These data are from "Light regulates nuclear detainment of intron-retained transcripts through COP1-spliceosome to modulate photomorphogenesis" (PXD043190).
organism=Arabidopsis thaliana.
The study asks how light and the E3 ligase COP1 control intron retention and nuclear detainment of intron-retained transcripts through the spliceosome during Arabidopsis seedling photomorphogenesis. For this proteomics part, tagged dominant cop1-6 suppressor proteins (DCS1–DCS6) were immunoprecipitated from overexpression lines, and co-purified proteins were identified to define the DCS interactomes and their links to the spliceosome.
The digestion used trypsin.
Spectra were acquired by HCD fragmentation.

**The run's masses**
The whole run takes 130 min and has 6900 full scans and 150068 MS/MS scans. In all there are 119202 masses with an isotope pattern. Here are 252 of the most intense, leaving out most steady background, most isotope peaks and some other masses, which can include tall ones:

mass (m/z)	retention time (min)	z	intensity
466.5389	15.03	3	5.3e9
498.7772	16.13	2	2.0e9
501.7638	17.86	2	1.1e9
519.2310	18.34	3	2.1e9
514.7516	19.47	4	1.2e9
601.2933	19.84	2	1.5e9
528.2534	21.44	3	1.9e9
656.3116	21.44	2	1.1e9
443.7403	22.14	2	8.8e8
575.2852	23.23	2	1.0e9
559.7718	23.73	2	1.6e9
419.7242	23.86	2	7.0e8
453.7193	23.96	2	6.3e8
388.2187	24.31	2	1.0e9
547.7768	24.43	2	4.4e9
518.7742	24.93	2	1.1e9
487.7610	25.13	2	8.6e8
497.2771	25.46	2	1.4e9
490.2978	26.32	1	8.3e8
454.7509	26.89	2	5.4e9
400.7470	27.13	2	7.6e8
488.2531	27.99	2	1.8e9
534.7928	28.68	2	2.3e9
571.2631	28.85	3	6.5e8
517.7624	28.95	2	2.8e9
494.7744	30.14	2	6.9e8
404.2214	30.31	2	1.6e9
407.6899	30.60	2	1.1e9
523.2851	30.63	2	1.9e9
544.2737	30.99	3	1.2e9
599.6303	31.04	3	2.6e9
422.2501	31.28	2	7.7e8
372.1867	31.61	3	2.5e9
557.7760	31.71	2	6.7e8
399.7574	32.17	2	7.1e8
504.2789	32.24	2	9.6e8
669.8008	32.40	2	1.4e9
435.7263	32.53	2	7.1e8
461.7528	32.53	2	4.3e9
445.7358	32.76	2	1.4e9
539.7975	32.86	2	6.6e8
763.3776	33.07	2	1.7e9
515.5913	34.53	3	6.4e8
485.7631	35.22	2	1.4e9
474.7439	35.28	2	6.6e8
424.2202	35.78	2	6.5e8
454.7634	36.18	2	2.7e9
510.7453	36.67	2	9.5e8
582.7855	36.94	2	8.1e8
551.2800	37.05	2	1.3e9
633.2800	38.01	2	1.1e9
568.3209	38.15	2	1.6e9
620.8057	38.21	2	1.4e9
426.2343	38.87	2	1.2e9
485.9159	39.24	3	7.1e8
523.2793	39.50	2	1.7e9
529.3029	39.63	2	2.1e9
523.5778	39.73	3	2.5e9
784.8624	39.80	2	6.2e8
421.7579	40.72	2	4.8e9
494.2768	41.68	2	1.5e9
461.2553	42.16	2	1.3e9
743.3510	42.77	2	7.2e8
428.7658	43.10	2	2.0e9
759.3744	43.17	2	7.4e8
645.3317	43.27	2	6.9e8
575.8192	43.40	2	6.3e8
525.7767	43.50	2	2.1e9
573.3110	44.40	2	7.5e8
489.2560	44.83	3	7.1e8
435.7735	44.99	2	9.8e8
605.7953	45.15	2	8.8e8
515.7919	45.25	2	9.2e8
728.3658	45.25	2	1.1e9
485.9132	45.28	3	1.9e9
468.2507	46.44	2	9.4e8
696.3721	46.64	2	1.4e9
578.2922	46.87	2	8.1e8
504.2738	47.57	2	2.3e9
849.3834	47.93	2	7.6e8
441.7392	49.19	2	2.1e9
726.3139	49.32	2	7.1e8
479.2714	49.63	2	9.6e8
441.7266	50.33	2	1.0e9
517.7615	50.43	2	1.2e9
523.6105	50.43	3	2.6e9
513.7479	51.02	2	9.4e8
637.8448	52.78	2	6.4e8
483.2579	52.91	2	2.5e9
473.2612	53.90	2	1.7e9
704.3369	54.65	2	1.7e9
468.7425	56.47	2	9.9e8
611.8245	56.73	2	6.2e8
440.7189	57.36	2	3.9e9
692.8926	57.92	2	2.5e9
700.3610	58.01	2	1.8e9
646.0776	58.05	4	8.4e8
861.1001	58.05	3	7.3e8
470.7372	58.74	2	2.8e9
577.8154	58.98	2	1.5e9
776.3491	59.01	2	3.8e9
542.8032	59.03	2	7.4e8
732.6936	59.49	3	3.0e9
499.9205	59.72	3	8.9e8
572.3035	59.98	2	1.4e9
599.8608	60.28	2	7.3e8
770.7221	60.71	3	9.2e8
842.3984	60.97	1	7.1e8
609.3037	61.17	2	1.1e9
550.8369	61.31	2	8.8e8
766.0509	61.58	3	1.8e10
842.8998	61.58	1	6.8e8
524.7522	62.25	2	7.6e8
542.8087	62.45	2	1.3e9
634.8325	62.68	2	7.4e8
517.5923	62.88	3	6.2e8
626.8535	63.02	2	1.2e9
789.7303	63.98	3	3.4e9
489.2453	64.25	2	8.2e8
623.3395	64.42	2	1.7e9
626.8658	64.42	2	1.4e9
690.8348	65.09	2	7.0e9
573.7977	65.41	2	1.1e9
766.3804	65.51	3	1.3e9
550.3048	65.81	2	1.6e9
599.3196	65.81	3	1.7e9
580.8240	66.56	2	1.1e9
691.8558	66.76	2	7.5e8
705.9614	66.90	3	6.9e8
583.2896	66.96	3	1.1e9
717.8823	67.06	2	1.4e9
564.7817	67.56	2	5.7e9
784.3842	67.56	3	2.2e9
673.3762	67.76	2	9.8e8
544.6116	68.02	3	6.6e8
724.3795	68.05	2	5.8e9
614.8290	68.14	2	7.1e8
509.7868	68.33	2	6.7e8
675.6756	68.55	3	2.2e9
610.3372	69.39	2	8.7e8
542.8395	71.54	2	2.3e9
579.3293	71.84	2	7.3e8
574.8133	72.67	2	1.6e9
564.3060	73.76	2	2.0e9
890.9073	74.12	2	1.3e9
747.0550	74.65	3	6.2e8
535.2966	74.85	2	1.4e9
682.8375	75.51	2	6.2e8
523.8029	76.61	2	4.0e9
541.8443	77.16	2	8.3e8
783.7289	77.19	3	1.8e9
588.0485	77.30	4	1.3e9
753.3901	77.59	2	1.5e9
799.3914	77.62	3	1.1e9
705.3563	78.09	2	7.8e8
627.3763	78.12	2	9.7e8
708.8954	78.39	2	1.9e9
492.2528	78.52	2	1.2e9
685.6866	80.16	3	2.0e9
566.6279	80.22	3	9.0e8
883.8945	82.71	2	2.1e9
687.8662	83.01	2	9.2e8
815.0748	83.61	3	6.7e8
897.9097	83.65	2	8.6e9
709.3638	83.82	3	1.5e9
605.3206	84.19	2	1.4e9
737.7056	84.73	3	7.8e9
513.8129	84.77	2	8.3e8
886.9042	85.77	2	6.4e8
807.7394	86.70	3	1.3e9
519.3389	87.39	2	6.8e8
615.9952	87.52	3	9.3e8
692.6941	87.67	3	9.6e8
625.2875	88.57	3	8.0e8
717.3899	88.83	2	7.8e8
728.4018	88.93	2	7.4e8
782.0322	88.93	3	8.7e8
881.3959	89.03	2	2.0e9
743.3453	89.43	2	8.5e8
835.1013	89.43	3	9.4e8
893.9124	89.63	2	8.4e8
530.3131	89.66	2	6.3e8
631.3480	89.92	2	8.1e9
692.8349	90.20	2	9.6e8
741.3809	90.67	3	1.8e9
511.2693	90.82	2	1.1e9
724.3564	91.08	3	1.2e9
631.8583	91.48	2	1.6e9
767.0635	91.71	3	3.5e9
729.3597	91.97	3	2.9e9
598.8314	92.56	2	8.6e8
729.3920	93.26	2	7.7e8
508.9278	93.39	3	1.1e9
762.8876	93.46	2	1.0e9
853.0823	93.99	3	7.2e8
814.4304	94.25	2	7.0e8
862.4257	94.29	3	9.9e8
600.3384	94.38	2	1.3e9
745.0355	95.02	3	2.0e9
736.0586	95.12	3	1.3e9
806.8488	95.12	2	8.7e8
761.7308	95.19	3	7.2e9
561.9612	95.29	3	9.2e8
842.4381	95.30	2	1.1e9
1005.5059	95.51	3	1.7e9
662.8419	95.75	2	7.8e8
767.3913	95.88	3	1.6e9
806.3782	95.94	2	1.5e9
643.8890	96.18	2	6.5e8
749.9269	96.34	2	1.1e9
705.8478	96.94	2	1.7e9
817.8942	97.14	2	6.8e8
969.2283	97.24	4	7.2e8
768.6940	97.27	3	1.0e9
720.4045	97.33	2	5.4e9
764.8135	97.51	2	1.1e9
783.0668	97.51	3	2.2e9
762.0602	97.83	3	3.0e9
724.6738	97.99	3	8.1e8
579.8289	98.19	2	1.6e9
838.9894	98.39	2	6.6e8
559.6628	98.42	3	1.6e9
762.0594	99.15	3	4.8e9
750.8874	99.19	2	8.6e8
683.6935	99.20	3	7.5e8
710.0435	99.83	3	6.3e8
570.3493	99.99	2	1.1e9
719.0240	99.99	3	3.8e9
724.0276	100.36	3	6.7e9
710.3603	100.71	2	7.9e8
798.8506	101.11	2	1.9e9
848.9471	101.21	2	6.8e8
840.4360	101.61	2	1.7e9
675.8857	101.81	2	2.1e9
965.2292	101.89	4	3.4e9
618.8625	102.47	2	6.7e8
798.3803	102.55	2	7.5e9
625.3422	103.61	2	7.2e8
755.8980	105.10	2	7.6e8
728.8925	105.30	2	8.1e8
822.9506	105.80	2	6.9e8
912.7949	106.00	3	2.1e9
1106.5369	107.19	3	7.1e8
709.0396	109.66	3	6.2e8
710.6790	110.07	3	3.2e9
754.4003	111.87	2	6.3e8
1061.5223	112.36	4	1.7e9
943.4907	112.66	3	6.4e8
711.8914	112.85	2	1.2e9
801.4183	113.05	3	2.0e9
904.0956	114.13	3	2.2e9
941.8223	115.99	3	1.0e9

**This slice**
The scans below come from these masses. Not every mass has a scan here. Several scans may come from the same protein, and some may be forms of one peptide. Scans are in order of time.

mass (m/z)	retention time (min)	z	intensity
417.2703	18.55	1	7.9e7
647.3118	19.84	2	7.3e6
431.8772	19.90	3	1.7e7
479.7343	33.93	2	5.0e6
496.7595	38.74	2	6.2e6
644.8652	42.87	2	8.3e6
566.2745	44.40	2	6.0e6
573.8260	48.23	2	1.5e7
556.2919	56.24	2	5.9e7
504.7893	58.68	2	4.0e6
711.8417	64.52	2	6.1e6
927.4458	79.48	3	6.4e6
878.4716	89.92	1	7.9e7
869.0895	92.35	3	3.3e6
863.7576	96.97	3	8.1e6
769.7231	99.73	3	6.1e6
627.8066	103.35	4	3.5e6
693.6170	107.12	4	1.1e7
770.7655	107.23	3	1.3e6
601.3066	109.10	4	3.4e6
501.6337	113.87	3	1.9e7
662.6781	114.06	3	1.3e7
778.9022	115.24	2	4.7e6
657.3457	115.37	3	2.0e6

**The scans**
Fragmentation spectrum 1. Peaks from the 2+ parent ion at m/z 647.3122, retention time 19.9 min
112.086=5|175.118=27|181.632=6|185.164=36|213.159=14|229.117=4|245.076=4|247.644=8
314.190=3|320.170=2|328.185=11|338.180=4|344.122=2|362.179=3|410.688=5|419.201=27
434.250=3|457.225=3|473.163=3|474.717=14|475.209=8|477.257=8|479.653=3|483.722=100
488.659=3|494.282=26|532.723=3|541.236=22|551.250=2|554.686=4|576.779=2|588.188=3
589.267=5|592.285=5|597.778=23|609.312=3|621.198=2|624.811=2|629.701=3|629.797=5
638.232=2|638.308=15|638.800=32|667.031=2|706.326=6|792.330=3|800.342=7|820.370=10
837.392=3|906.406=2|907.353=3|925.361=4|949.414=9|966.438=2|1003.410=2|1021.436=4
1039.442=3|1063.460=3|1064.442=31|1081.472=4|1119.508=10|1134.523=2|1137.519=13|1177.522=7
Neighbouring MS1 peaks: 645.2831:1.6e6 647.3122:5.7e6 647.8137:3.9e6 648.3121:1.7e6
Fragment annotation: 175.118 [y1 +R] | 494.282 [y3 +YR] | 609.312 [y4 +D] | 362.179 [y5^2 +N] | 837.392 [y6 +N] | 419.201 [y6^2] | 966.438 [y7 +E] | 483.722 [y7^2] | 1081.472 [y8 +D] | 541.236 [y8^2] | 597.778 [y9^2 +L] | 213.159 [b2 +VL] | 328.185 [b3 +D] | 457.225 [b4 +E] | 800.342 [b7 +NND] | 1119.508 [b9 +YR] | 314.190 [y2-NH3] | 477.257 [y3-NH3] | 592.285 [y4-NH3] | 706.326 [y5-NH3] | 820.370 [y6-NH3] | 410.688 [y6-NH3^2] | 949.414 [y7-NH3] | 474.717 [y7-H2O^2] | 475.209 [y7-NH3^2] | 1063.460 [y8-H2O] | 1064.442 [y8-NH3] | 532.723 [y8-NH3^2] | 1177.522 [y9-NH3] | 589.267 [y9-NH3^2] | 551.250 [b9-H2O^2] | 185.164 [a2] | 638.308 [precursor-H2O^2] | 638.800 [precursor-NH3^2] | 229.117 [int(LD)] | 245.076 [int(DE)] | 320.170 [int(YR)] | 344.122 [int(NND)] | 473.163 [int(DENN)] | 112.086 [immonium R-NH3]
Candidate: VLDENNDYRR
Match confidence: 0.99
Not ruled out: none close
Source protein: Clathrin heavy chain 2 (CHC2, Q0WLB5)

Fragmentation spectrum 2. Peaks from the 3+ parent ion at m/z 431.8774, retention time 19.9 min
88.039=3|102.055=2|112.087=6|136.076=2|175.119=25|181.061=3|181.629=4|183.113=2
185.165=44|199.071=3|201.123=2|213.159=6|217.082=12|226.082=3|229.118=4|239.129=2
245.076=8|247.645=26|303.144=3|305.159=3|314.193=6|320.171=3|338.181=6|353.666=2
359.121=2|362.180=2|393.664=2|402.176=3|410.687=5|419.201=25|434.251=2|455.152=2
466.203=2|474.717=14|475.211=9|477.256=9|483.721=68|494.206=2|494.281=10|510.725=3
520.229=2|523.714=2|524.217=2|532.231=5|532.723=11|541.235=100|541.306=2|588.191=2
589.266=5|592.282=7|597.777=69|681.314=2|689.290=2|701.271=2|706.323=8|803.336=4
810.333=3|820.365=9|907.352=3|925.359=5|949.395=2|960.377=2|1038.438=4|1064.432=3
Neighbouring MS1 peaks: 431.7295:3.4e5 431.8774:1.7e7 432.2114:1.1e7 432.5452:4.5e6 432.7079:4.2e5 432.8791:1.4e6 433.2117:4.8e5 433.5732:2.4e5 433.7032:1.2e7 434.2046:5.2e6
The same neutral mass as scan 1, at another charge and at about the same time. Recurring here: that scan's b2, y1, y3, y5^2, y6^2, y7^2, y8^2 and y9^2.
Fragment annotation: 175.119 [y1 +R] | 494.281 [y3 +YR] | 247.645 [y3^2] | 305.159 [y4^2 +D] | 362.180 [y5^2 +N] | 419.201 [y6^2 +N] | 483.721 [y7^2 +E] | 541.235 [y8^2 +D] | 597.777 [y9^2 +L] | 213.159 [b2 +VL] | 314.193 [y2-NH3] | 477.256 [y3-NH3] | 239.129 [y3-NH3^2] | 592.282 [y4-NH3] | 706.323 [y5-NH3] | 353.666 [y5-NH3^2] | 820.365 [y6-NH3] | 410.687 [y6-NH3^2] | 474.717 [y7-H2O^2] | 475.211 [y7-NH3^2] | 1064.432 [y8-NH3] | 532.231 [y8-H2O^2] | 532.723 [y8-NH3^2] | 589.266 [y9-NH3^2] | 185.165 [a2] | 201.123 [int(LD-CO)] | 217.082 [int(DE-CO)] | 229.118 [int(LD)] | 245.076 [int(DE)] | 320.171 [int(YR)] | 359.121 [int(DEN)] | 88.039 [immonium D] | 102.055 [immonium E] | 112.087 [immonium R-NH3] | 136.076 [immonium Y]
Candidate: VLDENNDYRR
Match confidence: 0.99
Not ruled out: none close
Source protein: Clathrin heavy chain 2 (CHC2, Q0WLB5)

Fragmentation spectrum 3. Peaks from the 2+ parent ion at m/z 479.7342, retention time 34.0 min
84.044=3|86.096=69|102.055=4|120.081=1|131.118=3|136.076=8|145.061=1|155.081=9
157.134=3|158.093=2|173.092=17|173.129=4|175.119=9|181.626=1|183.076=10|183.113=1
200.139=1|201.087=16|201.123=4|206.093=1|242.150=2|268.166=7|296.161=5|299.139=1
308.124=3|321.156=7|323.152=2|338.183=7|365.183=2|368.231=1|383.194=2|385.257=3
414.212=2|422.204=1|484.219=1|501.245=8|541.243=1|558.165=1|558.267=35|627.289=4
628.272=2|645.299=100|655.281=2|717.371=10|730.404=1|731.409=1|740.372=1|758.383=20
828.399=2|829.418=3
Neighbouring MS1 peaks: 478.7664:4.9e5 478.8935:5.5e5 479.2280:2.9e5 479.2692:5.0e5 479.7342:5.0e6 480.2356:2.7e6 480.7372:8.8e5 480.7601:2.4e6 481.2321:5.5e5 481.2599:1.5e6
Fragment annotation: 175.119 [y1 +R] | 338.183 [y2 +Y] | 501.245 [y3 +Y] | 558.267 [y4 +G] | 645.299 [y5 +S] | 323.152 [y5^2] | 758.383 [y6 +I] | 829.418 [y7 +A] | 201.087 [b2 +EA] | 158.093 [y1-NH3] | 321.156 [y2-NH3] | 484.219 [y3-NH3] | 541.243 [y4-NH3] | 627.289 [y5-H2O] | 628.272 [y5-NH3] | 740.372 [y6-H2O] | 183.076 [b2-H2O] | 296.161 [b3-H2O] | 383.194 [b4-H2O] | 102.055 [a1] | 173.092 [a2] | 145.061 [int(SG)] | 173.129 [int(IS-CO)] | 183.113 [int(IS-H2O)] | 201.123 [int(IS)] | 308.124 [int(SGY)] | 84.044 [immonium E-H2O] | 86.096 [immonium L/I] | 136.076 [immonium Y]
Candidate: EAISGYYR
Match confidence: 0.99
Not ruled out: none close
Source protein: hypothetical protein (AT9943_LOCUS10765, A0A7G2EHR6)

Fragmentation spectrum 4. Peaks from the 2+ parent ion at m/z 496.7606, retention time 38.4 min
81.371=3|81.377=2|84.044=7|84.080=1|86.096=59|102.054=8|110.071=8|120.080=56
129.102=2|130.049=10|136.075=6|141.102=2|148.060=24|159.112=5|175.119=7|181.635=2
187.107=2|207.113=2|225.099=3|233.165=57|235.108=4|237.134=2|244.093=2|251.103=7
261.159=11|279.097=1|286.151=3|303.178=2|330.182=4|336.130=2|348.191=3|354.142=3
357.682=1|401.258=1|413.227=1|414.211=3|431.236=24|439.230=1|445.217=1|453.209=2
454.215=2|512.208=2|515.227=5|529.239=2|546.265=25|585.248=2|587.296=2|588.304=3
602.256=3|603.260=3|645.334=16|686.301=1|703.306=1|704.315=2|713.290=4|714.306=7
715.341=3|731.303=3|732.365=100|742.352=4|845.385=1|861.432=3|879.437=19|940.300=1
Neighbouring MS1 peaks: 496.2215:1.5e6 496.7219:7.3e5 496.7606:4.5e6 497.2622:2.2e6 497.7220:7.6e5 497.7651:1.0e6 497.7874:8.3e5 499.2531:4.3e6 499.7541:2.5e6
Fragment annotation: 175.119 [y1 +R] | 303.178 [y2 +Q] | 431.236 [y3 +Q] | 546.265 [y4 +D] | 645.334 [y5 +V] | 732.365 [y6 +S] | 879.437 [y7 +F] | 261.159 [b2 +LF] | 348.191 [b3 +S] | 286.151 [y2-NH3] | 413.227 [y3-H2O] | 414.211 [y3-NH3] | 529.239 [y4-NH3] | 715.341 [y6-NH3] | 357.682 [y6-H2O^2] | 861.432 [y7-H2O] | 330.182 [b3-H2O] | 233.165 [a2] | 159.112 [int(SV-CO)] | 187.107 [int(SV)] | 207.113 [int(FS-CO)] | 235.108 [int(FS)] | 244.093 [int(DQ)] | 84.044 [immonium Q-NH3] | 86.096 [immonium L/I] | 120.080 [immonium F]
Candidate: LFSVDQQR
Match confidence: 0.99
Not ruled out: none close
Source protein: Clathrin heavy chain 2 (CHC2, Q0WLB5) (or a close relative)

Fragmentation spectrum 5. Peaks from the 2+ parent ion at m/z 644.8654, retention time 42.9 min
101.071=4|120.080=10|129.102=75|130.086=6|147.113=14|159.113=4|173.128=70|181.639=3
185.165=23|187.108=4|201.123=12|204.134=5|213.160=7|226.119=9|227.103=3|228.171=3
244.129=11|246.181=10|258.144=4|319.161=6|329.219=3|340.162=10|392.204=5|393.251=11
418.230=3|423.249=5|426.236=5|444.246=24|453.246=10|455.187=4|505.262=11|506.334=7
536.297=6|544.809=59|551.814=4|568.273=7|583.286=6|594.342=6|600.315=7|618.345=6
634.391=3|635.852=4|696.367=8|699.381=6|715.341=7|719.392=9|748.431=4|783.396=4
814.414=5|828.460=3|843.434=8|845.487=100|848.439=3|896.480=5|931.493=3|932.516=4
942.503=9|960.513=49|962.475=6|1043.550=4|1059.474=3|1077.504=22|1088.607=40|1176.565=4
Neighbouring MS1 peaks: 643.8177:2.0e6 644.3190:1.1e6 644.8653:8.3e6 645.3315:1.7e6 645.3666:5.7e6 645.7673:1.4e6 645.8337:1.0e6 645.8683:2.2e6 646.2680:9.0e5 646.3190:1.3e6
Fragment annotation: 147.113 [y1 +K] | 246.181 [y2 +V] | 393.251 [y3 +F] | 506.334 [y4 +L] | 634.391 [y5 +Q] | 748.431 [y6 +N] | 845.487 [y7 +P] | 423.249 [y7^2] | 960.513 [y8 +D] | 1088.607 [y9 +K] | 544.809 [y9^2] | 594.342 [y10^2 +V] | 201.123 [b2 +TV] | 329.219 [b3 +K] | 444.246 [b4 +D] | 783.396 [b7 +PNQ] | 392.204 [b7^2] | 896.480 [b8 +L] | 1043.550 [b9 +F] | 129.102 [y1-H2O] | 130.086 [y1-NH3] | 228.171 [y2-H2O] | 828.460 [y7-NH3] | 942.503 [y8-H2O] | 536.297 [y9-NH3^2] | 426.236 [b4-H2O] | 173.128 [a2] | 244.129 [int(KD)] | 340.162 [int(PNQ)] | 453.246 [int(PNQL)] | 455.187 [int(DPNQ)] | 600.315 [int(PNQLF)] | 699.381 [int(PNQLFV)] | 101.071 [immonium Q] | 120.080 [immonium F]
Candidate: TVKDPNQLFVK
Match confidence: 0.99
Not ruled out: none close
Source protein: DEAD-box ATP-dependent RNA helicase 38 (RH38, Q93ZG7)
Probable second peptide in the scan: IVDNETISVDGK, 2+, precursor 645.33. Ions: 204.134 [y2] | 213.160 [b2] | 319.161 [y3] | 418.230 [y4] | 505.262 [y5] | 618.345 [y6] | 719.392 [y7] | 848.439 [y8] | 962.475 [y9] | 1077.504 [y10] | 1176.565 [y11]

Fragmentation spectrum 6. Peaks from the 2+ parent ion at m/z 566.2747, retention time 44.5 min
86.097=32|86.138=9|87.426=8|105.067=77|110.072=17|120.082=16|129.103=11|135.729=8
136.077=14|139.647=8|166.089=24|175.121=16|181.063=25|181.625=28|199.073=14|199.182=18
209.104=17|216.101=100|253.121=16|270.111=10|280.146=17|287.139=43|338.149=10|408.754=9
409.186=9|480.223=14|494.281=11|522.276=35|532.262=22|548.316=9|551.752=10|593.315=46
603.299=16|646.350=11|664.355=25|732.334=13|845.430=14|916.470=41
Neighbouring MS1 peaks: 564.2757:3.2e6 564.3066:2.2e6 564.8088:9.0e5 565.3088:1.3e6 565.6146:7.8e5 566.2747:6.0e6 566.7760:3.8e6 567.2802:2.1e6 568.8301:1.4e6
Fragment annotation: 166.089 [y1 +F] | 253.121 [y2 +S] | 532.262 [y5 +HAA] | 603.299 [y6 +A] | 732.334 [y7 +E] | 845.430 [y8 +L] | 916.470 [y9 +A] | 216.101 [b2 +SQ] | 287.139 [b3 +A] | 199.073 [b2-NH3] | 270.111 [b3-NH3] | 280.146 [int(AHA)] | 338.149 [int(EAH)] | 86.097 [immonium L/I] | 110.072 [immonium H] | 120.082 [immonium F]
Candidate: SQALEAHAASF
Match confidence: 0.99
Not ruled out: none close
Source protein: Clathrin heavy chain 2 (CHC2, Q0WLB5) (or a close relative)

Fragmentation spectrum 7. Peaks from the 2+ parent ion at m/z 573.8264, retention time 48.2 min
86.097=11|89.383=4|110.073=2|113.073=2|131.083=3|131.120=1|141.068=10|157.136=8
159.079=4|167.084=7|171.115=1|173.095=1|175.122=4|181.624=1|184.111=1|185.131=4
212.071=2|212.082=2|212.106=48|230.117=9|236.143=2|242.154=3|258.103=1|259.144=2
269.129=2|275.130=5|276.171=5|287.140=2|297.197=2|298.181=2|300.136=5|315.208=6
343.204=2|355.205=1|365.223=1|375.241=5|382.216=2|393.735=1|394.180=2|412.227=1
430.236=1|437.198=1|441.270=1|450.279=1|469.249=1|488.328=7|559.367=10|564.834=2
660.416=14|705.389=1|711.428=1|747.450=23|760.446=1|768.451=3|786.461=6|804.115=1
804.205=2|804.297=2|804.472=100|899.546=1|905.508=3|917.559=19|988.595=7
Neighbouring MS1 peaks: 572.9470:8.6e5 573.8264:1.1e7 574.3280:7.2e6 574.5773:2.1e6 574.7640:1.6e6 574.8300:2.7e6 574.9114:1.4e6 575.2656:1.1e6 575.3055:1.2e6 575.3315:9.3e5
Fragment annotation: 175.122 [y1 +R] | 276.171 [y2 +T] | 375.241 [y3 +V] | 488.328 [y4 +L] | 559.367 [y5 +A] | 660.416 [y6 +T] | 747.450 [y7 +S] | 804.472 [y8 +G] | 917.559 [y9 +L] | 988.595 [y10 +A] | 159.079 [b2 +GT] | 230.117 [b3 +A] | 343.204 [b4 +L] | 259.144 [y2-NH3] | 365.223 [y7-H2O^2] | 786.461 [y8-H2O] | 393.735 [y8-H2O^2] | 899.546 [y9-H2O] | 450.279 [y9-H2O^2] | 141.068 [b2-H2O] | 212.106 [b3-H2O] | 382.216 [b5-H2O] | 469.249 [b6-H2O] | 131.083 [a2] | 315.208 [a4] | 564.834 [precursor-H2O^2] | 157.136 [int(AL-CO)] | 171.115 [int(LG)] | 173.095 [int(TA)] | 185.131 [int(AL)] | 242.154 [int(ALG)] | 86.097 [immonium L/I]
Candidate: GTALGSTALVTR
Match confidence: 0.99
Not ruled out: none close
Source protein: hypothetical protein (AT9943_LOCUS10765, A0A7G2EHR6)

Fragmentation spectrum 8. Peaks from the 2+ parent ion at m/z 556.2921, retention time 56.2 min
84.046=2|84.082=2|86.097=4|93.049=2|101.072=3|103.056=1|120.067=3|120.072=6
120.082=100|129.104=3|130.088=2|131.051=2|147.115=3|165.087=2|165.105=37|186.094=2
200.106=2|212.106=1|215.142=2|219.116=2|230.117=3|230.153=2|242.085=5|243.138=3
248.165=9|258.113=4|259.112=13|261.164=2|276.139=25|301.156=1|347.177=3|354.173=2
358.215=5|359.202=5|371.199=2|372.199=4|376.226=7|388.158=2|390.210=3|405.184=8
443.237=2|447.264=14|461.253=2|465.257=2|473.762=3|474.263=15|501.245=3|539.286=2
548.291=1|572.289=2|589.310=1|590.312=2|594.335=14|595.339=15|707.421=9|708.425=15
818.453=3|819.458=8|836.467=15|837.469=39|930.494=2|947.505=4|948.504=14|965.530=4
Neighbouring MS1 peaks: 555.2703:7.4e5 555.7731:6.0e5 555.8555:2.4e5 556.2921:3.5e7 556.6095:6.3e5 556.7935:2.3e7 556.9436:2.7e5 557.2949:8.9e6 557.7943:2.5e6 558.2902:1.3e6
Fragment annotation: 147.115 [y1 +K] | 248.165 [y2 +T] | 376.226 [y3 +Q] | 447.264 [y4 +A] | 594.335 [y5 +F] | 707.421 [y6 +L] | 836.467 [y7 +E] | 276.139 [b2 +FQ] | 405.184 [b3 +E] | 129.104 [y1-H2O] | 130.088 [y1-NH3] | 230.153 [y2-H2O] | 358.215 [y3-H2O] | 359.202 [y3-NH3] | 818.453 [y7-H2O] | 947.505 [y8-NH3] | 473.762 [y8-H2O^2] | 259.112 [b2-NH3] | 388.158 [b3-NH3] | 501.245 [b4-NH3] | 200.106 [int(AQ)] | 212.106 [int(QT-H2O)] | 215.142 [int(EL-CO)] | 219.116 [int(FA)] | 230.117 [int(QT)] | 243.138 [int(EL)] | 258.113 [int(QE)] | 261.164 [int(LF)] | 301.156 [int(AQT)] | 347.177 [int(FAQ)] | 371.199 [int(QEL)] | 372.199 [int(ELF-H2O)] | 390.210 [int(ELF)] | 84.046 [immonium E-H2O] | 84.082 [immonium K-NH3] | 86.097 [immonium L/I] | 101.072 [immonium Q] | 120.082 [immonium F]
Candidate: FQELFAQTK
Match confidence: 0.99
Not ruled out: none close
Source protein: Clathrin heavy chain 2 (CHC2, Q0WLB5) (or a close relative)

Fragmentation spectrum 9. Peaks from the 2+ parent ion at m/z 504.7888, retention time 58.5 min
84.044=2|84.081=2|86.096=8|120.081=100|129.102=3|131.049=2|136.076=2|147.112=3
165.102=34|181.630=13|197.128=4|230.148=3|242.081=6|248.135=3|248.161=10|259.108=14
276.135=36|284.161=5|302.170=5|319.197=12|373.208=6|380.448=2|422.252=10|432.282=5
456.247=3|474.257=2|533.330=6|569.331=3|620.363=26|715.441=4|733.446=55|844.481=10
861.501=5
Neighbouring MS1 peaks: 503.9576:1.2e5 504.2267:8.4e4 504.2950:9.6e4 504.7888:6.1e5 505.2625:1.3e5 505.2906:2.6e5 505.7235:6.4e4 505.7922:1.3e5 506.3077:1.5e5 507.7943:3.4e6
Fragment annotation: 147.112 [y1 +K] | 248.161 [y2 +T] | 319.197 [y3 +A] | 432.282 [y4 +L] | 533.330 [y5 +T] | 620.363 [y6 +S] | 733.446 [y7 +I] | 861.501 [y8 +Q] | 276.135 [b2 +FQ] | 129.102 [y1-H2O] | 230.148 [y2-H2O] | 302.170 [y3-NH3] | 715.441 [y7-H2O] | 844.481 [y8-NH3] | 422.252 [y8-H2O^2] | 259.108 [b2-NH3] | 373.208 [int(STLA)] | 84.044 [immonium Q-NH3] | 84.081 [immonium K-NH3] | 86.096 [immonium L/I] | 120.081 [immonium F]
Candidate: FQISTLATK
Match confidence: 0.99
Not ruled out: none close
Source protein: hypothetical protein (AT9943_LOCUS10765, A0A7G2EHR6)

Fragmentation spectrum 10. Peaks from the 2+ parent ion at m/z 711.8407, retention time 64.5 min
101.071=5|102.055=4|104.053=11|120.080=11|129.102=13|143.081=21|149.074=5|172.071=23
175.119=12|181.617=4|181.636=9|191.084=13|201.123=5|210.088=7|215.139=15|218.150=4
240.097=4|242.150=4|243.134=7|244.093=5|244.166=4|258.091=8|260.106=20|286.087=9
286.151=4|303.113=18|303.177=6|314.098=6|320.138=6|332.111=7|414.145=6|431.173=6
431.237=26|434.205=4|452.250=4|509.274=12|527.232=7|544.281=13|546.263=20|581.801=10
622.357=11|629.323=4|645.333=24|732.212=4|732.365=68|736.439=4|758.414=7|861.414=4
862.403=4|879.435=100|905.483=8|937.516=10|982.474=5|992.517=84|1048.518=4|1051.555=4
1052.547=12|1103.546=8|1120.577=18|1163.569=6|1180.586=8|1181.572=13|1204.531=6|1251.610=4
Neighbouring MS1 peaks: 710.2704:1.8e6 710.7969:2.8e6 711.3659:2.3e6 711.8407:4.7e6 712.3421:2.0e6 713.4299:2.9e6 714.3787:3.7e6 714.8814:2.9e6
Relative to scan 4, this peptide measures about 430.16 Da heavier. Recurring here: that scan's y1, y2, y3, y4, y5, y6 and y7.
Fragment annotation: 175.119 [y1 +R] | 303.177 [y2 +Q] | 431.237 [y3 +Q] | 546.263 [y4 +D] | 645.333 [y5 +V] | 732.365 [y6 +S] | 879.435 [y7 +F] | 992.517 [y8 +L] | 1120.577 [y9 +Q] | 1251.610 [y10 +M] | 172.071 [b2 +GN] | 303.113 [b3 +M] | 431.173 [b4 +Q] | 286.151 [y2-NH3] | 861.414 [y7-H2O] | 862.403 [y7-NH3] | 1103.546 [y9-NH3] | 286.087 [b3-NH3] | 414.145 [b4-NH3] | 527.232 [b5-NH3] | 242.150 [int(QL)] | 244.093 [int(DQ)] | 260.106 [int(MQ)] | 101.071 [immonium Q] | 104.053 [immonium M] | 120.080 [immonium F]
Candidate: GNMQLFSVDQQR
Match confidence: 0.99
Not ruled out: none close
Source protein: Clathrin heavy chain 2 (CHC2, Q0WLB5) (or a close relative)

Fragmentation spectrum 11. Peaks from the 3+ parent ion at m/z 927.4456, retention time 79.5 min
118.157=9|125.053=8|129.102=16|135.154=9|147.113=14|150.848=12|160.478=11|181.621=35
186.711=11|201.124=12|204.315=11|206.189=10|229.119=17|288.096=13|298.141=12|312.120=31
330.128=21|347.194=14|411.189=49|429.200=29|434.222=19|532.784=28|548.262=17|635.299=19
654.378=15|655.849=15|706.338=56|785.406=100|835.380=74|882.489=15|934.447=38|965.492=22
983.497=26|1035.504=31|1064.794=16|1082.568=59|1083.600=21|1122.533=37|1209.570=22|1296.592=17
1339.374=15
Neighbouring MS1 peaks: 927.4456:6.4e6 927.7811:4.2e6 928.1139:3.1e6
Fragment annotation: 147.113 [y1 +K] | 347.194 [y3 +AE] | 434.222 [y4 +S] | 548.262 [y5 +N] | 635.299 [y6 +S] | 706.338 [y7 +A] | 835.380 [y8 +E] | 934.447 [y9 +V] | 1035.504 [y10 +T] | 1122.533 [y11 +S] | 1209.570 [y12 +S] | 1296.592 [y13 +S] | 330.128 [b3 +(ac)-ADT] | 429.200 [b4 +V] | 785.406 [b7 +EKV] | 983.497 [b9 +PT] | 1082.568 [b10 +V] | 655.849 [b12^2 +VE] | 129.102 [y1-H2O] | 312.120 [b3-H2O] | 411.189 [b4-H2O] | 965.492 [b9-H2O] | 532.784 [b10-H2O^2] | 201.124 [int(TV)] | 229.119 [int(VE)]
Candidate: (ac)-ADTVEKVPTVVESSSSSTVEASNSAEK
Match confidence: 0.99
Not ruled out: none close
Source protein: DEAD-box ATP-dependent RNA helicase 38 (RH38, Q93ZG7)

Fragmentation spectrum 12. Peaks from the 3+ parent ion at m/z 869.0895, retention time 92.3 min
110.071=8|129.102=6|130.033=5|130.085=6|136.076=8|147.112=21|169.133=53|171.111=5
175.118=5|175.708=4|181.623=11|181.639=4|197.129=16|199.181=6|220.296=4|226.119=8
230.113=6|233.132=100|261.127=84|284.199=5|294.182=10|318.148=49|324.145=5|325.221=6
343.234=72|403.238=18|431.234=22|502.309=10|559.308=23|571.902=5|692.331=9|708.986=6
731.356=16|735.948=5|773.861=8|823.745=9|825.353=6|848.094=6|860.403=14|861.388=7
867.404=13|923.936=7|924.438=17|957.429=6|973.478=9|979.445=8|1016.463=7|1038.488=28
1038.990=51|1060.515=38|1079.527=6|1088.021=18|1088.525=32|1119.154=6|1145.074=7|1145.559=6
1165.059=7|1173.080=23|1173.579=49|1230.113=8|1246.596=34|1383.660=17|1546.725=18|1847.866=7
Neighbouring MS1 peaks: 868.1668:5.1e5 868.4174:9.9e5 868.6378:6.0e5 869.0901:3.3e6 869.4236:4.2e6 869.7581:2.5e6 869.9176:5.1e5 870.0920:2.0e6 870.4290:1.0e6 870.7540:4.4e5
Fragment annotation: 147.112 [y1 +K] | 343.234 [y3 +PV] | 559.308 [y5 +SE] | 731.356 [y7 +GD] | 860.403 [y8 +E] | 973.478 [y9 +I] | 1060.515 [y10 +S] | 1246.596 [y11 +W] | 1383.660 [y12 +H] | 692.331 [y12^2] | 1546.725 [y13 +Y] | 773.861 [y13^2] | 923.936 [y16^2 +NSV] | 1038.488 [y18^2 +TQ] | 1088.021 [y19^2 +V] | 1173.080 [y21^2 +GL] | 261.127 [b2 +M(ox)L] | 318.148 [b3 +G] | 431.234 [b4 +L] | 129.102 [y1-H2O] | 130.085 [y1-NH3] | 325.221 [y3-H2O] | 979.445 [y17-NH3^2] | 197.129 [b2-CH4SO] | 233.132 [a2] | 403.238 [a4] | 230.113 [int(TQ)] | 284.199 [int(LGL)] | 324.145 [int(HW)] | 110.071 [immonium H] | 136.076 [immonium Y] | 1038.990 [y18^2 13C] | 1088.525 [y19^2 13C] | 1173.579 [y21^2 13C]
Candidate: M(ox)LGLVTQNSVYHWSIEGDSEPVK
Match confidence: 0.99
Not ruled out: none close
Source protein: Clathrin heavy chain 2 (CHC2, Q0WLB5)

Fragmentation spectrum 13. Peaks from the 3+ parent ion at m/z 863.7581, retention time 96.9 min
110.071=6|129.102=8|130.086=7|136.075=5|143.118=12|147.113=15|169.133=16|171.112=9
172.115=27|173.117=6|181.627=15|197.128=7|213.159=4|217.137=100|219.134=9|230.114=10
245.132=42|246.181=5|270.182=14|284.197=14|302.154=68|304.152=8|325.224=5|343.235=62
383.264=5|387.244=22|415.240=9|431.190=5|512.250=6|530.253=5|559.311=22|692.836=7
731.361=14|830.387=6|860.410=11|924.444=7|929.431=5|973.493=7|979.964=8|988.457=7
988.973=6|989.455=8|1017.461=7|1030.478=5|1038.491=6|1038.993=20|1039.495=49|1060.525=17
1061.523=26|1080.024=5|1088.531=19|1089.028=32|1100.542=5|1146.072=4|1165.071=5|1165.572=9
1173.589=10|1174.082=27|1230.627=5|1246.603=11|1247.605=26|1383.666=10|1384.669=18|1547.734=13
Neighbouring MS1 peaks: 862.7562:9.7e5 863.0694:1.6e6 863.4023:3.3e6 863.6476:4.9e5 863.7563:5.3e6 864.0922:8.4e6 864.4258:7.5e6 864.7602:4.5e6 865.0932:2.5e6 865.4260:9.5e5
Compared with scan 12, the neutral mass is about 15.99 Da lighter. The peaks in common include that scan's y5, y7, y8, y9, y10, y11, y12 and y18^2. Shifted by that mass: scan 12's b2 to 245.132, b3 to 302.154, b4 to 415.240.
Fragment annotation: 147.113 [y1 +K] | 246.181 [y2 +V] | 343.235 [y3 +P] | 559.311 [y5 +SE] | 731.361 [y7 +GD] | 860.410 [y8 +E] | 973.493 [y9 +I] | 1060.525 [y10 +S] | 1246.603 [y11 +W] | 1383.666 [y12 +H] | 1038.491 [y18^2] | 245.132 [b2 +ML] | 302.154 [b3 +G] | 415.240 [b4 +L] | 129.102 [y1-H2O] | 130.086 [y1-NH3] | 325.224 [y3-H2O] | 217.137 [a2] | 387.244 [a4] | 143.118 [int(LG-CO)] | 169.133 [int(PV-CO)] | 171.112 [int(LG)] | 197.128 [int(PV)] | 213.159 [int(LV)] | 230.114 [int(TQ)] | 270.182 [int(GLV)] | 284.197 [int(LGL)] | 431.190 [int(TQNS)] | 110.071 [immonium H] | 136.075 [immonium Y]
Candidate: MLGLVTQNSVYHWSIEGDSEPVK
Match confidence: 0.99
Not ruled out: none close
Source protein: Clathrin heavy chain 2 (CHC2, Q0WLB5)

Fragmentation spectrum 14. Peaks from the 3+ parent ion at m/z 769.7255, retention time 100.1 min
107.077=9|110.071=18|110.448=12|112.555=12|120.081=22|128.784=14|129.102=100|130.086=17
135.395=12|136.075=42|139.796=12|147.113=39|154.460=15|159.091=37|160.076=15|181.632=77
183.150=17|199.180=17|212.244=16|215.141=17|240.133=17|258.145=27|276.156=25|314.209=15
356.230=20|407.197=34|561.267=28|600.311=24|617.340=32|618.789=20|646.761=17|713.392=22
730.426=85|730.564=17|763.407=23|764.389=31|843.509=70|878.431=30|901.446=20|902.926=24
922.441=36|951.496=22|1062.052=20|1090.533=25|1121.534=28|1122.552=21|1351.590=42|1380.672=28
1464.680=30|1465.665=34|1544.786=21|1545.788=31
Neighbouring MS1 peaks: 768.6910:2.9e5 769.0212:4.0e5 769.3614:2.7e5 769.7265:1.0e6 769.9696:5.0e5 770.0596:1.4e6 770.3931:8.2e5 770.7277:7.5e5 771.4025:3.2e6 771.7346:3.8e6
Fragment annotation: 147.113 [y1 +K] | 276.156 [y2 +E] | 407.197 [y3 +M] | 763.407 [y6 +KEV] | 878.431 [y7 +D] | 1121.534 [y9 +GW] | 561.267 [y9^2] | 618.789 [y10^2 +D] | 1351.590 [y11 +D] | 1464.680 [y12 +L] | 902.926 [y15^2 +NLL] | 356.230 [b4] | 617.340 [b6 +FN] | 730.426 [b7 +L] | 843.509 [b8 +L] | 1544.786 [b14] | 901.446 [b16^2 +KE] | 129.102 [y1-H2O] | 130.086 [y1-NH3] | 258.145 [y2-H2O] | 240.133 [b3-NH3] | 120.081 [b3-H2O^2] | 600.311 [b6-NH3] | 713.392 [b7-NH3] | 764.389 [b14-NH3^2] | 159.091 [immonium W] | 1545.788 [b14 13C]
Candidate: KGAVFNLLLDDGWDKEVMEK
Match confidence: 0.99
Not ruled out: none close
Source protein: DEAD-box ATP-dependent RNA helicase 38 (RH38, Q93ZG7)

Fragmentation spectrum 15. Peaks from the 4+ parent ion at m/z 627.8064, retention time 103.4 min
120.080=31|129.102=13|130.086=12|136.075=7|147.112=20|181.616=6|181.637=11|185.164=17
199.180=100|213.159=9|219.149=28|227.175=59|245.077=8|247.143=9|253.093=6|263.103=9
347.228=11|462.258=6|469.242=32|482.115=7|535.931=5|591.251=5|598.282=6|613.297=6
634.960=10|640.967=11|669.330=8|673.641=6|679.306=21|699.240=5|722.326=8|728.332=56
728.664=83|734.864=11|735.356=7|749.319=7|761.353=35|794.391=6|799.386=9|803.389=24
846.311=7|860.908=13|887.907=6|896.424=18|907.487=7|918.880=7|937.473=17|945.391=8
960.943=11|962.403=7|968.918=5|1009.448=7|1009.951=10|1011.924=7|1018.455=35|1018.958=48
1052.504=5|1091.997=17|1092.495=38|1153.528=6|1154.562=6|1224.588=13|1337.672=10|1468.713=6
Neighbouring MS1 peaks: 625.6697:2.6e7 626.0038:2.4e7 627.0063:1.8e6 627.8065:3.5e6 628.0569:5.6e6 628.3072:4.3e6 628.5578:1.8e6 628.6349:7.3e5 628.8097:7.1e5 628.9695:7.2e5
Fragment annotation: 147.112 [y1 +K] | 347.228 [y3 +SL] | 462.258 [y4 +D] | 937.473 [y8] | 469.242 [y8^2] | 1052.504 [y9 +D] | 1224.588 [y11 +AT] | 1337.672 [y12 +L] | 669.330 [y12^2] | 1468.713 [y13 +M] | 734.864 [y13^2] | 803.389 [y14^2 +H] | 535.931 [y14^3] | 860.908 [y15^2 +D] | 896.424 [y16^2 +A] | 960.943 [y17^2 +E] | 640.967 [y17^3] | 1018.455 [y18^2 +D] | 679.306 [y18^3] | 1091.997 [y19^2 +F] | 728.332 [y19^3] | 761.353 [y20^3 +V] | 227.175 [b2 +IL] | 129.102 [y1-H2O] | 130.086 [y1-NH3] | 794.391 [y14-H2O^2] | 887.907 [y16-NH3^2] | 1009.448 [y18-H2O^2] | 1009.951 [y18-NH3^2] | 199.180 [a2] | 185.164 [int(LV-CO)] | 213.159 [int(LV)] | 219.149 [int(VF-CO)] | 245.077 [int(DE)] | 247.143 [int(VF)] | 253.093 [int(DH)] | 263.103 [int(FD)] | 120.080 [immonium F] | 728.664 [y19^3 13C] | 1018.958 [y18^2 13C] | 1092.495 [y19^2 13C]
Candidate: ILVFDEADHMLATDGFRDDSLK
Match confidence: 0.99
Not ruled out: none close
Source protein: DEAD-box ATP-dependent RNA helicase 38 (RH38, Q93ZG7)

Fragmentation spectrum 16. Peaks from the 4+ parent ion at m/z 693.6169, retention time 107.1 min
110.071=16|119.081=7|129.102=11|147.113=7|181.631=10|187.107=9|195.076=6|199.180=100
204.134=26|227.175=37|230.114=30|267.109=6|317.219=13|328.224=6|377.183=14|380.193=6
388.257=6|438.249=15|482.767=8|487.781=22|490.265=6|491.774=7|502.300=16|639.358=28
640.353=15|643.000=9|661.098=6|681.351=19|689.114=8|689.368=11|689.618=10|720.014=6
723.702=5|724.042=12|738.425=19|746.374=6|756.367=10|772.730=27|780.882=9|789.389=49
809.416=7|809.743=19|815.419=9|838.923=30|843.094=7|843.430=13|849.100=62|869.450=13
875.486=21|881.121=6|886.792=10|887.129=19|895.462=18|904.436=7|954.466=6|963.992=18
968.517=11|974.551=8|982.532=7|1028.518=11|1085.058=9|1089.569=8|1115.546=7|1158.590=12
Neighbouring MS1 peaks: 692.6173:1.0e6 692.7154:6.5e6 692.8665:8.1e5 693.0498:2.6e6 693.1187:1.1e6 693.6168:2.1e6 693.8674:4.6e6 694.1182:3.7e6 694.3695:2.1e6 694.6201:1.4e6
Fragment annotation: 147.113 [y1 +K] | 204.134 [y2 +G] | 317.219 [y3 +L] | 388.257 [y4 +A] | 502.300 [y5 +N] | 639.358 [y6 +H] | 738.425 [y7 +V] | 875.486 [y8 +H] | 438.249 [y8^2] | 974.551 [y9 +V] | 487.781 [y9^2] | 1089.569 [y10 +D] | 681.351 [y13^2 +GSQ] | 789.389 [y15^2 +SE] | 838.923 [y16^2 +V] | 895.462 [y17^2 +L] | 963.992 [y18^2 +H] | 643.000 [y18^3] | 1028.518 [y19^2 +E] | 1085.058 [y20^2 +L] | 723.702 [y20^3] | 1158.590 [y21^2 +F] | 772.730 [y21^3] | 815.419 [y22^3 +Q] | 849.100 [y23^3 +T] | 886.792 [y24^3 +L] | 227.175 [b2 +LL] | 328.224 [b3 +T] | 982.532 [b8] | 491.774 [b8^2] | 129.102 [y1-H2O] | 187.107 [y2-NH3] | 780.882 [y15-NH3^2] | 482.767 [b8-H2O^2] | 199.180 [a2] | 689.114 [precursor-H2O^4] | 689.368 [precursor-NH3^4] | 230.114 [int(TQ)] | 267.109 [int(EH)] | 377.183 [int(TQF)] | 380.193 [int(LEH)] | 490.265 [int(LTQF)] | 110.071 [immonium H] | 689.618 [precursor-NH3^4 13C] | 724.042 [y20^3 13C] | 887.129 [y24^3 13C]
Candidate: LLTQFLEHLVSEGSQDVHVHNALGK
Match confidence: 0.99
Not ruled out: none close
Source protein: Clathrin heavy chain 2 (CHC2, Q0WLB5) (or a close relative)

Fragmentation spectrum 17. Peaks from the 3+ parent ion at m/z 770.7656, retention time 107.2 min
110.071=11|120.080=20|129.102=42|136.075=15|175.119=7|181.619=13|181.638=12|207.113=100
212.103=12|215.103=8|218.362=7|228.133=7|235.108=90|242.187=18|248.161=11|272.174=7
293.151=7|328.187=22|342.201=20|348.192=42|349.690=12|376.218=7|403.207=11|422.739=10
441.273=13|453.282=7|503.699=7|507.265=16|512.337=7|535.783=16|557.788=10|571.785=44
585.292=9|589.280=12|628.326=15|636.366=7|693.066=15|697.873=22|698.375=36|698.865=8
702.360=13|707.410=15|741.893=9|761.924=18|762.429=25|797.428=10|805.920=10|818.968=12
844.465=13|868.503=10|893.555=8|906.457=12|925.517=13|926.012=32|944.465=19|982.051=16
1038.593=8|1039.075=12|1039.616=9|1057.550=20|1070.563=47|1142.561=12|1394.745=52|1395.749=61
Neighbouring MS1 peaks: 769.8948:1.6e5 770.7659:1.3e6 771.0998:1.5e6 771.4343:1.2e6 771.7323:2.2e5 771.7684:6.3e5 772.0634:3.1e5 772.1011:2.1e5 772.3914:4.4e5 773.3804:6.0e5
Fragment annotation: 248.161 [y2 +TK] | 376.218 [y3 +Q] | 636.366 [y5 +FL] | 707.410 [y6 +A] | 844.465 [y7 +H] | 422.739 [y7^2] | 1070.563 [y9 +PE] | 535.783 [y9^2] | 1394.745 [y12 +PNL] | 697.873 [y12^2] | 761.924 [y13^2 +K] | 925.517 [y16^2 +DVL] | 982.051 [y17^2 +L] | 1038.593 [y18^2 +L] | 235.108 [b2 +SF] | 348.192 [b3 +L] | 129.102 [y1-H2O] | 207.113 [a2] | 212.103 [int(PN)] | 215.103 [int(DV)] | 228.133 [int(NL)] | 242.187 [int(LK)] | 328.187 [int(LDV)] | 342.201 [int(LLD)] | 441.273 [int(LLDV)] | 453.282 [int(LKPN)] | 110.071 [immonium H] | 120.080 [immonium F] | 698.375 [y12^2 13C] | 762.429 [y13^2 13C] | 1395.749 [y12 13C]
Candidate: SFLLDVLKPNLPEHAFLQTK
Match confidence: 0.99
Not ruled out: none close
Source protein: Clathrin heavy chain 2 (CHC2, Q0WLB5)

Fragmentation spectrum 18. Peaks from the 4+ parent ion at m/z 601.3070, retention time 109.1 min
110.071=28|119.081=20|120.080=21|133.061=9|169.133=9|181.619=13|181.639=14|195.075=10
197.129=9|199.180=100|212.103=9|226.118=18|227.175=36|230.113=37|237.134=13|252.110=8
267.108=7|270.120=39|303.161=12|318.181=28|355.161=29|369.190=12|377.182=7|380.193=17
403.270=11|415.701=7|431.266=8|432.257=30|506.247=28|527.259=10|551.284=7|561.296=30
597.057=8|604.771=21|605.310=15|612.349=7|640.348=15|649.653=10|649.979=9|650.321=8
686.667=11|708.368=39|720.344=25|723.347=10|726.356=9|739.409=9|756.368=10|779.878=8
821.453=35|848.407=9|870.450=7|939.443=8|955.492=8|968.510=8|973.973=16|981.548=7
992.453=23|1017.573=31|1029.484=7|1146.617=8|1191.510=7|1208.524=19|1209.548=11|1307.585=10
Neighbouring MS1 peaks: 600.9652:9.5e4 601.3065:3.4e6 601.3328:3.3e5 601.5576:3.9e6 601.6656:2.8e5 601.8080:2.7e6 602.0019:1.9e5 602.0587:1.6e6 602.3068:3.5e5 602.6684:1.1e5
Relative to scan 16, the neutral mass is about 369.24 Da lighter. Recurring here: scan 16's b2. Moved by the same mass: that scan's y5 to 133.061 (y1 here), y6 to 270.120 (y2 here), y7 to 369.190 (y3 here), y8 to 506.247 (y4 here), y9 to 605.310 (y5 here).
Fragment annotation: 133.061 [y1 +N] | 270.120 [y2 +H] | 369.190 [y3 +V] | 506.247 [y4 +H] | 605.310 [y5 +V] | 303.161 [y5^2] | 720.344 [y6 +D] | 848.407 [y7 +Q] | 992.453 [y9 +GS] | 1208.524 [y11 +SE] | 604.771 [y11^2] | 1307.585 [y12 +V] | 973.973 [y17^2] | 649.653 [y17^3] | 227.175 [b2 +LL] | 252.110 [y2-H2O] | 415.701 [y7-H2O^2] | 1191.510 [y11-NH3] | 1029.484 [y18-NH3^2] | 199.180 [a2] | 597.057 [precursor-NH3^4] | 212.103 [int(TQ-H2O)] | 230.113 [int(TQ)] | 237.134 [int(VH)] | 267.108 [int(EH)] | 377.182 [int(TQF)] | 380.193 [int(LEH)] | 527.259 [int(FLEH)] | 110.071 [immonium H] | 120.080 [immonium F]
Candidate: LLTQFLEHLVSEGSQDVHVHN
Match confidence: 0.99
Not ruled out: none close
Source protein: Clathrin heavy chain 2 (CHC2, Q0WLB5) (or a close relative)

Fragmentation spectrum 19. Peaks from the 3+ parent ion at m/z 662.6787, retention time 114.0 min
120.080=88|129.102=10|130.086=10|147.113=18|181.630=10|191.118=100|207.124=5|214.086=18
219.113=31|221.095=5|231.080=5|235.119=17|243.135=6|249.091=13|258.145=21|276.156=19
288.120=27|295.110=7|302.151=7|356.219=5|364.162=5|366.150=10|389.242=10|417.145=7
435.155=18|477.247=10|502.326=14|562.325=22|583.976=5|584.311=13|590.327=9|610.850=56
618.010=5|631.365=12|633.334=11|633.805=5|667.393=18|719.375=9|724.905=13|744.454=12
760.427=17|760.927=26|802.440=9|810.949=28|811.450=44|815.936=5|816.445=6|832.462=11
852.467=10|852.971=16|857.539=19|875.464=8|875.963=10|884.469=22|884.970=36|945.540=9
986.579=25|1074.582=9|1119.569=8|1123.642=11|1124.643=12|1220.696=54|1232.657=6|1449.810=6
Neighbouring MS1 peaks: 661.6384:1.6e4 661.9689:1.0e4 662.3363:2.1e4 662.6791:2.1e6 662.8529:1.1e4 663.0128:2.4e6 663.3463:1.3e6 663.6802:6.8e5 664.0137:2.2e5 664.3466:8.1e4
Fragment annotation: 147.113 [y1 +K] | 276.156 [y2 +E] | 389.242 [y3 +L] | 502.326 [y4 +L] | 631.365 [y5 +E] | 744.454 [y6 +I] | 857.539 [y7 +L] | 986.579 [y8 +E] | 1123.642 [y9 +H] | 562.325 [y9^2] | 1220.696 [y10 +P] | 610.850 [y10^2] | 667.393 [y11^2 +L] | 724.905 [y12^2 +D] | 760.427 [y13^2 +A] | 810.949 [y14^2 +T] | 884.469 [y15^2 +M(ox)] | 219.113 [b2 +AF] | 366.150 [b3 +M(ox)] | 129.102 [y1-H2O] | 130.086 [y1-NH3] | 258.145 [y2-H2O] | 802.440 [y14-NH3^2] | 852.467 [y15-CH4SO^2] | 875.464 [y15-H2O^2] | 875.963 [y15-NH3^2] | 302.151 [b3-CH4SO] | 191.118 [a2] | 207.124 [int(PH-CO)] | 221.095 [int(M(ox)T-CO)] | 231.080 [int(M(ox)T-H2O)] | 235.119 [int(PH)] | 243.135 [int(EL)] | 249.091 [int(M(ox)T)] | 288.120 [int(TAD)] | 295.110 [int(FM(ox))] | 356.219 [int(ELI)] | 364.162 [int(PHE)] | 435.155 [int(M(ox)TAD)] | 477.247 [int(LPHE)] | 719.375 [int(PHELIE)] | 120.080 [immonium F] | 760.927 [y13^2 13C] | 811.450 [y14^2 13C] | 852.971 [y15-CH4SO^2 13C] | 884.970 [y15^2 13C] | 1124.643 [y9 13C]
Candidate: AFM(ox)TADLPHELIELLEK
Match confidence: 0.99
Not ruled out: none close
Source protein: Clathrin heavy chain 2 (CHC2, Q0WLB5) (or a close relative)

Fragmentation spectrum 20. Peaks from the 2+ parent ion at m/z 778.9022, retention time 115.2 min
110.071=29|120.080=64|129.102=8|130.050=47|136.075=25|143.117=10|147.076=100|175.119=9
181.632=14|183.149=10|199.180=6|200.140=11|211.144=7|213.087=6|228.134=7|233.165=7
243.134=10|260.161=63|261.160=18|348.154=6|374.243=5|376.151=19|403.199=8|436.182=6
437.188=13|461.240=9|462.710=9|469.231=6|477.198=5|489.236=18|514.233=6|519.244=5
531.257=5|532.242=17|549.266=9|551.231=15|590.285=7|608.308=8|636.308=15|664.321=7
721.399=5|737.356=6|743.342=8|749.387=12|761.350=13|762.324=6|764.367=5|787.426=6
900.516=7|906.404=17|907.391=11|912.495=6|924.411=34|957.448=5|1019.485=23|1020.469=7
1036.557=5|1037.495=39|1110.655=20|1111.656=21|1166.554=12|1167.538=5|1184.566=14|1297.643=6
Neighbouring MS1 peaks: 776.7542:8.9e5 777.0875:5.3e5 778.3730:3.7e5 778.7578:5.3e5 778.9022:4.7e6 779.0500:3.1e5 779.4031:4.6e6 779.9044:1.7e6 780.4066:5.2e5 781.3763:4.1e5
Fragment annotation: 147.076 [y1 +Q] | 260.161 [y2 +L] | 228.134 [b2 +QV] | 549.266 [b5 +GYT] | 761.350 [b7 +PD] | 924.411 [b8 +Y] | 1037.495 [b9 +L] | 1184.566 [b10 +F] | 1297.643 [b11 +L] | 130.050 [y1-NH3] | 243.134 [y2-NH3] | 531.257 [b5-H2O] | 532.242 [b5-NH3] | 743.342 [b7-H2O] | 906.404 [b8-H2O] | 907.391 [b8-NH3] | 1019.485 [b9-H2O] | 1020.469 [b9-NH3] | 1166.554 [b10-H2O] | 1167.538 [b10-NH3] | 200.140 [a2] | 213.087 [int(PD)] | 233.165 [int(LF-CO)] | 261.160 [int(LF)] | 374.243 [int(LFL)] | 376.151 [int(PDY)] | 477.198 [int(YTPD)] | 489.236 [int(PDYL)] | 749.387 [int(PDYLFL)] | 120.080 [immonium F] | 136.075 [immonium Y]
Candidate: QVGYTPDYLFLLQ
Match confidence: 0.99
Not ruled out: none close
Source protein: Clathrin heavy chain 2 (CHC2, Q0WLB5)

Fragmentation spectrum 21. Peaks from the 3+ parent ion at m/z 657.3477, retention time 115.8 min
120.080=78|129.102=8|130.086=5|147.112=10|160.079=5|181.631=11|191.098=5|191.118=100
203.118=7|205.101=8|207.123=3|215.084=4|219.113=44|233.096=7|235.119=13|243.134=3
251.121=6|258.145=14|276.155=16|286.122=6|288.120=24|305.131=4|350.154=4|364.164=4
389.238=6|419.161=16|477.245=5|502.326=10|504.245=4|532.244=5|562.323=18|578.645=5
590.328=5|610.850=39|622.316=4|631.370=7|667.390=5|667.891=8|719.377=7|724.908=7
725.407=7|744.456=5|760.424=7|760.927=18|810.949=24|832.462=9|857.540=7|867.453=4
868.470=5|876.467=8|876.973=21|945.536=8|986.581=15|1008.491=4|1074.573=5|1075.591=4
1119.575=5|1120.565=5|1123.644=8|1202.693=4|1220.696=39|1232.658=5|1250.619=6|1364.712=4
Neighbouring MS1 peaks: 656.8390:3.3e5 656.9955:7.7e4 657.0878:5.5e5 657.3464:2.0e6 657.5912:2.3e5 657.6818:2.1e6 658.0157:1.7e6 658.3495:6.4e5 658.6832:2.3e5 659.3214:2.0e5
Relative to scan 19, the neutral mass is about 15.99 Da lighter. Recurring here: scan 19's y9, y9^2, y10, y10^2, y11^2, y12^2, y13^2 and y14^2. Moved by the same mass, divided by the ion's charge: that scan's b3 to 350.154, y15^2 to 876.467.
Fragment annotation: 147.112 [y1 +K] | 276.155 [y2 +E] | 389.238 [y3 +L] | 502.326 [y4 +L] | 631.370 [y5 +E] | 744.456 [y6 +I] | 857.540 [y7 +L] | 986.581 [y8 +E] | 1123.644 [y9 +H] | 562.323 [y9^2] | 1220.696 [y10 +P] | 610.850 [y10^2] | 667.390 [y11^2 +L] | 724.908 [y12^2 +D] | 760.424 [y13^2 +A] | 810.949 [y14^2 +T] | 876.467 [y15^2 +M] | 219.113 [b2 +AF] | 350.154 [b3 +M] | 129.102 [y1-H2O] | 130.086 [y1-NH3] | 258.145 [y2-H2O] | 1202.693 [y10-H2O] | 867.453 [y15-H2O^2] | 191.118 [a2] | 205.101 [int(MT-CO)] | 207.123 [int(PH-CO)] | 215.084 [int(MT-H2O)] | 233.096 [int(MT)] | 235.119 [int(PH)] | 243.134 [int(EL)] | 288.120 [int(TAD)] | 364.164 [int(PHE)] | 419.161 [int(MTAD)] | 477.245 [int(LPHE)] | 590.328 [int(PHELI)] | 719.377 [int(PHELIE)] | 120.080 [immonium F] | 667.891 [y11^2 13C] | 725.407 [y12^2 13C]
Candidate: AFMTADLPHELIELLEK
Match confidence: 0.99
Not ruled out: none close
Source protein: Clathrin heavy chain 2 (CHC2, Q0WLB5) (or a close relative)

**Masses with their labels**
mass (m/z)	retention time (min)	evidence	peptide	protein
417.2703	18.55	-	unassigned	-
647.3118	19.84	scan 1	VLDENNDYRR	CHC2
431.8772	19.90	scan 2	VLDENNDYRR	CHC2
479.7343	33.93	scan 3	EAISGYYR	hypothetical protein (A0A7G2EHR6)
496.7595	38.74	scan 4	LFSVDQQR	CHC2 (or a close relative)
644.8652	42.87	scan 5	TVKDPNQLFVK	RH38
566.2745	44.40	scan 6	SQALEAHAASF	CHC2 (or a close relative)
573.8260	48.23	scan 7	GTALGSTALVTR	hypothetical protein (A0A7G2EHR6)
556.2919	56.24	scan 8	FQELFAQTK	CHC2 (or a close relative)
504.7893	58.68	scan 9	FQISTLATK	hypothetical protein (A0A7G2EHR6)
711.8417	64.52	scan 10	GNMQLFSVDQQR	CHC2 (or a close relative)
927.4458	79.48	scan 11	(ac)-ADTVEKVPTVVESSSSSTVEASNSAEK	RH38
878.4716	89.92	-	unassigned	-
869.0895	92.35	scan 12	M(ox)LGLVTQNSVYHWSIEGDSEPVK	CHC2
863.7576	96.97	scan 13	MLGLVTQNSVYHWSIEGDSEPVK	CHC2
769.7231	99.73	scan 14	KGAVFNLLLDDGWDKEVMEK	RH38
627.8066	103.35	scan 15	ILVFDEADHMLATDGFRDDSLK	RH38
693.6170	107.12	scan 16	LLTQFLEHLVSEGSQDVHVHNALGK	CHC2 (or a close relative)
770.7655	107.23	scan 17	SFLLDVLKPNLPEHAFLQTK	CHC2
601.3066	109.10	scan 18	LLTQFLEHLVSEGSQDVHVHN	CHC2 (or a close relative)
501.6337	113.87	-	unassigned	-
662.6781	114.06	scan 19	AFM(ox)TADLPHELIELLEK	CHC2 (or a close relative)
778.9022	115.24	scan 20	QVGYTPDYLFLLQ	CHC2
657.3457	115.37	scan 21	AFMTADLPHELIELLEK	CHC2 (or a close relative)

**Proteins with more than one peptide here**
- Scans 1, 2, 4, 6, 8, 10, 12, 13, 16, 17, 18, 19, 20 and 21: 11 peptides of Clathrin heavy chain 2 (CHC2, Q0WLB5). These scans cover residues 124-146, 189-211, 381-389, 520-532, 578-597, 871-895, 973-982 and 1008-1024 of its 1703 residues. 7 of the peptides could also come from a close relative.
- Scans 3, 7 and 9: 3 peptides of hypothetical protein (AT9943_LOCUS10765, A0A7G2EHR6). These scans cover residues 586-597, 773-781 and 844-851 of its 867 residues.
- Scans 5, 11, 14 and 15: 4 peptides of DEAD-box ATP-dependent RNA helicase 38 (RH38, Q93ZG7). These scans cover residues 2-28, 241-262, 294-304 and 444-463 of its 496 residues.